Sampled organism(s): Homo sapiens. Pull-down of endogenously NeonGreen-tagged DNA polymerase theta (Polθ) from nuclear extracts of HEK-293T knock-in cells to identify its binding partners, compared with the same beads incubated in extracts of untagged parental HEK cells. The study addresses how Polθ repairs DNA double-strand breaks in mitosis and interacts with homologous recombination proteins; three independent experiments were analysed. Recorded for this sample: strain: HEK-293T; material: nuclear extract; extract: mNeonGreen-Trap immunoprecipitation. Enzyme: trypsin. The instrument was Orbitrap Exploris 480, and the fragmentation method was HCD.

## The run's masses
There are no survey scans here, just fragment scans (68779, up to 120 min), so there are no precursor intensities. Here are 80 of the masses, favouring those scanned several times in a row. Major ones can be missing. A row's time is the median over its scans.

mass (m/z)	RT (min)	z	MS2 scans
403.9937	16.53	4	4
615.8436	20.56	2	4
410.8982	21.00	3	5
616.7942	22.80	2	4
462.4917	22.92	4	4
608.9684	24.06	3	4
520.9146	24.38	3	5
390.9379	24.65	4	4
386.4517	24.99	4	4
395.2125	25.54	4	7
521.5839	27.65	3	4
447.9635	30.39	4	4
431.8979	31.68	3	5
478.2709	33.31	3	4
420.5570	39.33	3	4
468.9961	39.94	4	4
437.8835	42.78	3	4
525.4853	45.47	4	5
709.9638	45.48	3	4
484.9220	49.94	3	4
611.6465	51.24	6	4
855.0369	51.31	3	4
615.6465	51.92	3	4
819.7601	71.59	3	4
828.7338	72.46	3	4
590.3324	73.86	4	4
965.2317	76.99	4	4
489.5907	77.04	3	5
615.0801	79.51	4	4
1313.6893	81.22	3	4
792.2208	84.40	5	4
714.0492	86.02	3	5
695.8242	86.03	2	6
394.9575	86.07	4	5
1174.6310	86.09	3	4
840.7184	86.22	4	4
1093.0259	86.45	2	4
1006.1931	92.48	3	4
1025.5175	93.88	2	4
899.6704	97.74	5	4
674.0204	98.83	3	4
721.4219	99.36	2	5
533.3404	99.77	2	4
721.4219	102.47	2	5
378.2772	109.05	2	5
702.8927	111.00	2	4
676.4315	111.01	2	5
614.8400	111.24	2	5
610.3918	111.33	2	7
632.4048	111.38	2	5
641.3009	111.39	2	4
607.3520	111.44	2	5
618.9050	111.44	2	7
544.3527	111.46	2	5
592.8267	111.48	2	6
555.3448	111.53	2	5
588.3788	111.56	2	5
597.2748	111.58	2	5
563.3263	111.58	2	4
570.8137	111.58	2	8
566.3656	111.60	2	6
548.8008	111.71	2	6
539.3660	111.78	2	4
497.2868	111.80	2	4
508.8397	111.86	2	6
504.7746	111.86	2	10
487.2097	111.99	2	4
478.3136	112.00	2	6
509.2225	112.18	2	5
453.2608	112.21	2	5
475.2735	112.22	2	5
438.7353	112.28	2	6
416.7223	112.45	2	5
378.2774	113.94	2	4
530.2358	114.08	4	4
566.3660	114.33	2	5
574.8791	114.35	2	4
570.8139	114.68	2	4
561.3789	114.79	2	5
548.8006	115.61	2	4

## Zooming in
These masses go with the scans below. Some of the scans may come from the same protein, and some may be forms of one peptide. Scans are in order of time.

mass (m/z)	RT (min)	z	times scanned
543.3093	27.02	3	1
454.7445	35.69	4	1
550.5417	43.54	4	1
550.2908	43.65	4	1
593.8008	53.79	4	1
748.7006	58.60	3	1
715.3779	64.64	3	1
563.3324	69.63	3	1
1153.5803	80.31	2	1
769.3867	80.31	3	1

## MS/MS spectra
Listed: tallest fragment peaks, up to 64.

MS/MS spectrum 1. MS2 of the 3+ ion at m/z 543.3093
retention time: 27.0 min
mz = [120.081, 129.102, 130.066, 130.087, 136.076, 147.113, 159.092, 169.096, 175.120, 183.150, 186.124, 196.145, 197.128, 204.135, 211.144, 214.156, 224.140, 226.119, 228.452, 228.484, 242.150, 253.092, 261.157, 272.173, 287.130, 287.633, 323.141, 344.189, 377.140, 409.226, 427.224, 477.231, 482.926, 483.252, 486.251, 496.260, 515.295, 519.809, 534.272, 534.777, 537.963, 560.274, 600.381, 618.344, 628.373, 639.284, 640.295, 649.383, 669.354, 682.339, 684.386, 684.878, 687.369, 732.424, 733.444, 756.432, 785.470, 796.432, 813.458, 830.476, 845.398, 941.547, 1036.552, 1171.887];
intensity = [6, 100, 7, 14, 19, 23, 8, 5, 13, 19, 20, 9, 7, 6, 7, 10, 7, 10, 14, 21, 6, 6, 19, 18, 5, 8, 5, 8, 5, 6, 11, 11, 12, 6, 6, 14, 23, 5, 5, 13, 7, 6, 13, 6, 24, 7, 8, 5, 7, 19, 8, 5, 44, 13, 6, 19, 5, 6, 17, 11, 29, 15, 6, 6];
Likeliest peptide: RLTSGLQGKPLTDNK (high, 99%)
Source protein: Centrosomal protein of 290 kDa (CEP290, O15078)
Assigned peaks:
129.102: y1-H2O
130.087: y1-NH3
147.113: y1
186.124: b3 2+
261.157: y2
344.189: y6 2+
477.231: y4
515.295: b5
519.809: b10 2+
600.381: a6
628.373: b6
669.354: y6-H2O
684.386: b13 2+
687.369: y6
756.432: b7
785.470: a8
796.432: b8-NH3
813.458: b8
941.547: b9

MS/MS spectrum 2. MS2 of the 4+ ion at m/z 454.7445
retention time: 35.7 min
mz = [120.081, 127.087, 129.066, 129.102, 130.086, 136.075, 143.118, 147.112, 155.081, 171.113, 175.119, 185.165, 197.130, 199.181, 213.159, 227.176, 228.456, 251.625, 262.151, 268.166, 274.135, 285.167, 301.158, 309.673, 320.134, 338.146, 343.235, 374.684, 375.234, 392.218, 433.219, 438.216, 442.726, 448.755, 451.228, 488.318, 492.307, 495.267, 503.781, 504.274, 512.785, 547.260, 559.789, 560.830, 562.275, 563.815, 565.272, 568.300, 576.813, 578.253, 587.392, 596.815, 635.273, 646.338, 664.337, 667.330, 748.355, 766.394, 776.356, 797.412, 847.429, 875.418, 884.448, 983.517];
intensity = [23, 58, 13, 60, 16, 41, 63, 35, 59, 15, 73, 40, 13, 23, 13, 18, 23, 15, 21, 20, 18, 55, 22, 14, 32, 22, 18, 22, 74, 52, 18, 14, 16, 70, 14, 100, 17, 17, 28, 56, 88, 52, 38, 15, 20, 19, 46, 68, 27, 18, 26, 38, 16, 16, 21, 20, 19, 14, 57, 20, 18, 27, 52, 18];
Likeliest peptide: EAHLNVQQIVDRHTR (high, 99%)
Source protein: Centrosomal protein of 290 kDa (CEP290, O15078)
Assigned peaks:
175.119: y1
274.135: b5-H2O 2+
285.167: y4 2+
320.134: b3-H2O
338.146: b3
392.218: y6 2+
433.219: b4-H2O
448.755: y7 2+
451.228: b4
503.781: y8-H2O 2+
504.274: y8-NH3 2+
512.785: y8 2+
547.260: b5-H2O
565.272: b5
568.300: y9-NH3 2+
576.813: y9 2+
664.337: b6
667.330: y5-NH3
766.394: y6-NH3
Apparently also in the isolation window: GPLLVSTESHPVK, charge 3, m/z 455.26; its peaks: y1 147.112, b2 155.081, b3 268.166, y3 343.235, y7 797.412, y8 884.448, y9 983.517

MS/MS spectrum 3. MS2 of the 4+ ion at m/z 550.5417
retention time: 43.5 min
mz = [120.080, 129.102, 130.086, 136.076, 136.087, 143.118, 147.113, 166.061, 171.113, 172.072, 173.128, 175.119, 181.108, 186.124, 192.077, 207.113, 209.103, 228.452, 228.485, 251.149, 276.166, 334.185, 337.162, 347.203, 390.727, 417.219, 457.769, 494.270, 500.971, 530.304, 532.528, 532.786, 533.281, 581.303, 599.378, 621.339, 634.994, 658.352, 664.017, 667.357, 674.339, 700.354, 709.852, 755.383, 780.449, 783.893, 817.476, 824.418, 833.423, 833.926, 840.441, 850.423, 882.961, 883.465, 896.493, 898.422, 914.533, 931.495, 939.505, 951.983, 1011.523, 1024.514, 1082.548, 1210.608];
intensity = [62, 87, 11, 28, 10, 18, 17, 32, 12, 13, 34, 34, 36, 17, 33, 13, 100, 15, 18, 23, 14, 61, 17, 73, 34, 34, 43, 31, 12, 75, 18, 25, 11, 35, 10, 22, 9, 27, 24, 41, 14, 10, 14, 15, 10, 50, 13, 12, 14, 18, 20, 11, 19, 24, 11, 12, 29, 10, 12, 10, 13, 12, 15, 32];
Likeliest peptide: AHQALPRDSVVEDLHLQNR isolated at M+1 (fairly high, 90%)
Source protein: Centrosomal protein of 290 kDa (CEP290, O15078)
Assigned peaks:
175.119: y1
181.108: a2
209.103: b2
334.185: y5 2+
337.162: b3
390.727: y6 2+
417.219: y3
530.304: y4
532.528: y18 4+
621.339: y16 3+
664.017: y17 3+
667.357: y5
709.852: b13 2+
780.449: y6
882.961: b16-NH3 2+
883.465: b16-NH3 2+ M+1
931.495: y16 2+
1024.514: y8

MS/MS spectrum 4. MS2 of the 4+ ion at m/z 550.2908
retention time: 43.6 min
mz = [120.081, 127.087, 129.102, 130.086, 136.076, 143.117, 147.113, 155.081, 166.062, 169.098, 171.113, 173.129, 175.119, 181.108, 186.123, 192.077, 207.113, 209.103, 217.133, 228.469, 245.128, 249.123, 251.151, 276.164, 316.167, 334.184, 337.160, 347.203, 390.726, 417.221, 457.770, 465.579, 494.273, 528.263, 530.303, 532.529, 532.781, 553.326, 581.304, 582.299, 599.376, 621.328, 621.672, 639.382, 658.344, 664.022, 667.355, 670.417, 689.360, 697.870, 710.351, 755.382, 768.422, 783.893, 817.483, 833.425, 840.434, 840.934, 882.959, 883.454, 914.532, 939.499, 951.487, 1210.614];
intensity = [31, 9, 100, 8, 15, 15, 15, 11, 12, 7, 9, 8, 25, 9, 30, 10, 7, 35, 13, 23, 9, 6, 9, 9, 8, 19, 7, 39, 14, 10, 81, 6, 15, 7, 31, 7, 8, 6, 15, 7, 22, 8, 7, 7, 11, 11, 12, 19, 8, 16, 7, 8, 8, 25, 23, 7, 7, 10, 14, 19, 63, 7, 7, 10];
Likeliest peptide: AHQALPRDSVVEDLHLQNR (fairly high, 90%)
Source protein: Centrosomal protein of 290 kDa (CEP290, O15078)
Assigned peaks:
175.119: y1
181.108: a2
209.103: b2
334.184: y5 2+
337.160: b3
390.726: y6 2+
417.221: y3
530.303: y4
532.529: y18 4+
532.781: y18 4+ M+1
621.328: y16 3+
664.022: y17 3+
667.355: y5
882.959: b16-NH3 2+
883.454: b16-NH3 2+ M+1

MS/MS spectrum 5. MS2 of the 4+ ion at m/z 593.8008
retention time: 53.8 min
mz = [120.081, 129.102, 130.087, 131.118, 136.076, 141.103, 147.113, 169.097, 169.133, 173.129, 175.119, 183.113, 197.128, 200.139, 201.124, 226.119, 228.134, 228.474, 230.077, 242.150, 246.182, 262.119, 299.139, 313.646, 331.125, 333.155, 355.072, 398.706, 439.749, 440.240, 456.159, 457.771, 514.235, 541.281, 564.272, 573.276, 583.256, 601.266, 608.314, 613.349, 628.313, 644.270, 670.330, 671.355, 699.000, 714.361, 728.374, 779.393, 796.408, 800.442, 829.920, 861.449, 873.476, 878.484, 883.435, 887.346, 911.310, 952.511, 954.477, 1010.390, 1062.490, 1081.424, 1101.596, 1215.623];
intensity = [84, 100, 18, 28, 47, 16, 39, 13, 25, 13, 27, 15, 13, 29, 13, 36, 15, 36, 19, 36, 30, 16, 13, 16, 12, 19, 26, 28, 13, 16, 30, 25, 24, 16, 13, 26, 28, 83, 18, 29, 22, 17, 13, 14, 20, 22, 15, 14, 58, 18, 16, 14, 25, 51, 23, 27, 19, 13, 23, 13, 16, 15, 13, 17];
Likeliest peptide: NRENSLTDNLNDLNNELQKK (fairly high, 90%)
Source protein: Centrosomal protein of 290 kDa (CEP290, O15078)
Assigned peaks:
129.102: y1-H2O
130.087: y1-NH3
147.113: y1
514.235: b4
573.276: a5
583.256: b5-H2O
601.266: b5
608.314: y10 2+
714.361: b6
779.393: y13 2+
829.920: y14 2+
873.476: y7
1101.596: y9
1215.623: y10

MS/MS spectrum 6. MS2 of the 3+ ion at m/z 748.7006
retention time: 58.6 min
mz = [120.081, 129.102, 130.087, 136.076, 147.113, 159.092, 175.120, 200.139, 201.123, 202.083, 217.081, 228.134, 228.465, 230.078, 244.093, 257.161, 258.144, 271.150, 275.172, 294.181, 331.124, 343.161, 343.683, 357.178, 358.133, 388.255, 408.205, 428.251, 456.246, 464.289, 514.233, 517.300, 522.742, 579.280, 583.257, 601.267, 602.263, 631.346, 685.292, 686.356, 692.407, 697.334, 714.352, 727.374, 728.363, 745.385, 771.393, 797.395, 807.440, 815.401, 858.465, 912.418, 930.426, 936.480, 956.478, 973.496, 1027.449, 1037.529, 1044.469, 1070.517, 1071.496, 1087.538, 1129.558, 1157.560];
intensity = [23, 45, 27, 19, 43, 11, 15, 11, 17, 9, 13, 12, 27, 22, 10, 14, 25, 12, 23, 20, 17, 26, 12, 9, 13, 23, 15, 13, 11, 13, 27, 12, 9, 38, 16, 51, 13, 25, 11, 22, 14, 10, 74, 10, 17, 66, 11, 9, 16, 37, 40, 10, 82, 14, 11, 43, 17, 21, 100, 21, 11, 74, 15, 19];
Compared with scan 5, the neutral mass is about 128.09 Da lighter. The peaks in common include that scan's b4, b5, b6 and y1. Shifted by that mass: that scan's y7 to 745.385 (y6 here), y9 to 973.496 (y8 here), y10 to 1087.538 (y9 here).
Likeliest peptide: NRENSLTDNLNDLNNELQK (high, 99%)
Source protein: Centrosomal protein of 290 kDa (CEP290, O15078)
Assigned peaks:
129.102: y1-H2O
130.087: y1-NH3
147.113: y1
200.139: int(NL-CO)
201.123: int(SL)
202.083: int(NS)
217.081: int(TD)
228.134: int(NL)
230.078: int(DN)
244.093: int(EN)
257.161: y2-H2O
258.144: y2-NH3
271.150: b2
275.172: y2
331.124: int(ENS)
343.161: int(DNL)
357.178: int(NEL)
358.133: int(NNE)
388.255: y3
408.205: b7 2+
456.246: int(LNDL)
514.233: b4
517.300: y4
522.742: b9 2+
579.280: b10 2+
583.257: b5-H2O
601.267: b5
631.346: y5
686.356: a6
697.334: b6-NH3
714.352: b6
727.374: y6-H2O
728.363: y6-NH3
745.385: y6
797.395: b7-H2O
815.401: b7
858.465: y7
912.418: b8-H2O
930.426: b8
956.478: y8-NH3
973.496: y8
1027.449: b9-NH3
1044.469: b9
1070.517: y9-NH3
1087.538: y9
1129.558: a10
1157.560: b10

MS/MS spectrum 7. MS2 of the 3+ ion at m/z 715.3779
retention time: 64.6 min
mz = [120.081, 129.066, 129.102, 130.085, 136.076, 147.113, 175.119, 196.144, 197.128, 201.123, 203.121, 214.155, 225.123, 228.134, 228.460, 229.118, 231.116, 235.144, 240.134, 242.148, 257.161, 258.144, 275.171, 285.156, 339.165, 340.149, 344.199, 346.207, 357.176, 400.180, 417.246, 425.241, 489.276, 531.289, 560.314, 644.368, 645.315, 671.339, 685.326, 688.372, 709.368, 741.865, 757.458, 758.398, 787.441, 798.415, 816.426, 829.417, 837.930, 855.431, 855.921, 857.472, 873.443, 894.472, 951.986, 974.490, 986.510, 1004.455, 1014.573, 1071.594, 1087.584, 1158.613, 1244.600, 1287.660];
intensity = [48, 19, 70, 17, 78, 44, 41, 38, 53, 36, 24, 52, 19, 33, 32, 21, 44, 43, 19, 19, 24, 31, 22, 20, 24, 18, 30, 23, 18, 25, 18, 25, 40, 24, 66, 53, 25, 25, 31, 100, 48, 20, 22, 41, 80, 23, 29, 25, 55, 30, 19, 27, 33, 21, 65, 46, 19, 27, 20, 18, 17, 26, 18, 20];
Likeliest peptide: QLDIFDRQQNEILNAAQK (high, 99%)
Source protein: Centrosomal protein of 290 kDa (CEP290, O15078)
Assigned peaks:
120.081: imm F
129.102: y1-H2O
130.085: y1-NH3
147.113: y1
214.155: a2
225.123: b2-NH3
242.148: b2
257.161: y2-H2O
258.144: y2-NH3
275.171: y2
339.165: b3-H2O
340.149: b3-NH3
346.207: y3
357.176: b3
417.246: y4
531.289: y5
644.368: y6
685.326: b11-H2O 2+
709.368: precursor-H2O 3+
741.865: b12-H2O 2+
757.458: y7
798.415: b13-H2O 2+
829.417: y14-NH3 2+
837.930: y14 2+
855.431: b14-H2O 2+
855.921: b14-NH3 2+
894.472: y15 2+
951.986: y16 2+
Apparently also in the isolation window: MVIITGPPEAQFK, charge 2, m/z 715.89; its peaks: b2 231.116, b3 344.199, y7 816.426, y8 873.443, y9 974.490, y10 1087.584

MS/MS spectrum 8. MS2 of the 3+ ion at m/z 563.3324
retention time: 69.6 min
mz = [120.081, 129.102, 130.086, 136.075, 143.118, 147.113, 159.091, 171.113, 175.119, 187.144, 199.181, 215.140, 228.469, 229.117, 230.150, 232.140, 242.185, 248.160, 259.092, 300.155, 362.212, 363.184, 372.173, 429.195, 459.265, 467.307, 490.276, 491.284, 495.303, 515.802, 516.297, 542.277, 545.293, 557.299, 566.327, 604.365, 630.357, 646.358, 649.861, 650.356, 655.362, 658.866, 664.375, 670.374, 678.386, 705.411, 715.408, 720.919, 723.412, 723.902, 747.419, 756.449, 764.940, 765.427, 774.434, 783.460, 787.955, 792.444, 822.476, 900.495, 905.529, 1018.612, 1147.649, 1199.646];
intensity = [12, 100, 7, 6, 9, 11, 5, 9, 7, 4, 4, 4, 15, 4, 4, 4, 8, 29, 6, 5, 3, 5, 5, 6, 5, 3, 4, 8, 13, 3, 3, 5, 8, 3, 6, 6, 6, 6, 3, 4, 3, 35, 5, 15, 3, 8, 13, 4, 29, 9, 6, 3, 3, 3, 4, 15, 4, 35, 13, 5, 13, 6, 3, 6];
Likeliest peptide: LKGLEELISTLKDTK (high, 99%)
Source protein: Centrosomal protein of 290 kDa (CEP290, O15078)
Assigned peaks:
129.102: y1-H2O
130.086: y1-NH3
147.113: y1
230.150: y2-H2O
242.185: b2
248.160: y2
300.155: int(GLE)
363.184: y3
372.173: int(LEE)
429.195: int(GLEE)
491.284: y4
604.365: y5
670.374: b6
705.411: y6
720.919: b13 2+
723.902: y13 2+
774.434: y7-H2O
783.460: b7
787.955: y14 2+
792.444: y7
905.529: y8
1018.612: y9
1147.649: y10

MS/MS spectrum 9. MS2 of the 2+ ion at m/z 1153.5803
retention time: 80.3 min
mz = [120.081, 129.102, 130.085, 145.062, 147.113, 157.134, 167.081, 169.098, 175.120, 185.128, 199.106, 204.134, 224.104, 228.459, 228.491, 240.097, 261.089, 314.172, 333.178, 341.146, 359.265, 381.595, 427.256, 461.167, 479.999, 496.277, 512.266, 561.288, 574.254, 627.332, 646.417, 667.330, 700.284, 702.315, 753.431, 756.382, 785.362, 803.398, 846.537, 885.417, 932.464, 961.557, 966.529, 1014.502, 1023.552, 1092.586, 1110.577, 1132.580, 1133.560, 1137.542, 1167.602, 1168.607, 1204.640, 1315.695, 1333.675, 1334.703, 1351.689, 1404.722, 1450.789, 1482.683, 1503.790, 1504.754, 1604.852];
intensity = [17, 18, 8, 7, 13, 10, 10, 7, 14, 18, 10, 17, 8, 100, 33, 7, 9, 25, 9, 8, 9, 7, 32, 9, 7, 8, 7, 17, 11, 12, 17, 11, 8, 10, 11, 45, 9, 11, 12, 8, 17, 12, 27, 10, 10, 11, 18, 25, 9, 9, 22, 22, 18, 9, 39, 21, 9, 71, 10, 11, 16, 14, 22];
Likeliest peptide: LAEMEQTVAEQDDSLSSLLVK (high, 99%)
Source protein: Centrosomal protein of 290 kDa (CEP290, O15078)
Assigned peaks:
129.102: y1-H2O
130.085: y1-NH3
147.113: y1
157.134: a2
185.128: b2
314.172: b3
359.265: y3
461.167: int(AEME)
574.254: b5
646.417: y6
702.315: b6
846.537: y8
961.557: y9
1204.640: y11
1333.675: y12
1404.722: y13
1503.790: y14
1604.852: y15

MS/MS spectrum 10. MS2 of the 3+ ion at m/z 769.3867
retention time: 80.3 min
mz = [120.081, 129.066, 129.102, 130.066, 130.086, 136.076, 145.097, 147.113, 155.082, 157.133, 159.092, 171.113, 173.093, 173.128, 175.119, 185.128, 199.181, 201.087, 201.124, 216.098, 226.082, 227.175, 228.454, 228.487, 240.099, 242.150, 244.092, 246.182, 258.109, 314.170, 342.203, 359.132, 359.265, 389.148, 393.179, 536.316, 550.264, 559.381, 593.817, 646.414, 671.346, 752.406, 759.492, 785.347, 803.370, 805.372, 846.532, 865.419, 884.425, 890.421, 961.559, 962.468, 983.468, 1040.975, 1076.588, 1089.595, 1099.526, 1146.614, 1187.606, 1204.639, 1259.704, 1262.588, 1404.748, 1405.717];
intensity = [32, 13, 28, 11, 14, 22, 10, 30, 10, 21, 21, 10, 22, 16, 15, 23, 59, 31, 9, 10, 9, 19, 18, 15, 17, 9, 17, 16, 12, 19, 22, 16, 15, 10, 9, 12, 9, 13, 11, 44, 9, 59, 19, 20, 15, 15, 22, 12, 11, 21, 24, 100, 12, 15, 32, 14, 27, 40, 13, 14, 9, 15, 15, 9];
Same neutral mass as scan 9, at another charge and at about the same time. Shared peaks include scan 9's b3, y1, y3, y6, y8, y9, y11 and y13.
Likeliest peptide: LAEMEQTVAEQDDSLSSLLVK (high, 99%)
Source protein: Centrosomal protein of 290 kDa (CEP290, O15078)
Assigned peaks:
129.102: y1-H2O
130.086: y1-NH3
147.113: y1
157.133: a2
185.128: b2
246.182: y2
314.170: b3
359.265: y3
389.148: int(MEQ)
559.381: y5
593.817: y11-H2O 2+
646.414: y6
752.406: y14 2+
759.492: y7
785.347: b7-H2O
803.370: b7
846.532: y8
884.425: b8-H2O
961.559: y9
1076.588: y10
1187.606: y11-NH3
1204.639: y11
1404.748: y13
Apparently also in the isolation window: ATNEGLSLM[Oxidation]LIGPEDVINFKK, charge 3, m/z 769.08; its peaks: b2 173.093, y4 536.316, y9 1089.595, y10 1146.614, y11 1259.704

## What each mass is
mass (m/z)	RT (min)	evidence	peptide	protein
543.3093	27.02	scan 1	RLTSGLQGKPLTDNK	CEP290
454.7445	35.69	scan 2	EAHLNVQQIVDRHTR	CEP290
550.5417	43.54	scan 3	AHQALPRDSVVEDLHLQNR isolated at M+1	CEP290
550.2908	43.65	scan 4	AHQALPRDSVVEDLHLQNR	CEP290
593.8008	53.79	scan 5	NRENSLTDNLNDLNNELQKK	CEP290
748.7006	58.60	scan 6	NRENSLTDNLNDLNNELQK	CEP290
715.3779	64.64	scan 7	QLDIFDRQQNEILNAAQK	CEP290
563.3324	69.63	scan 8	LKGLEELISTLKDTK	CEP290
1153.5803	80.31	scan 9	LAEMEQTVAEQDDSLSSLLVK	CEP290
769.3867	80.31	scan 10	LAEMEQTVAEQDDSLSSLLVK	CEP290

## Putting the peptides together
- Scans 1, 2, 3, 4, 5, 6, 7, 8, 9 and 10: 8 peptides of Centrosomal protein of 290 kDa (CEP290, O15078). These scans cover residues 1325-1339, 1417-1434, 1623-1643, 1771-1785, 1810-1829, 1856-1870 and 2005-2023 of its 2479 residues.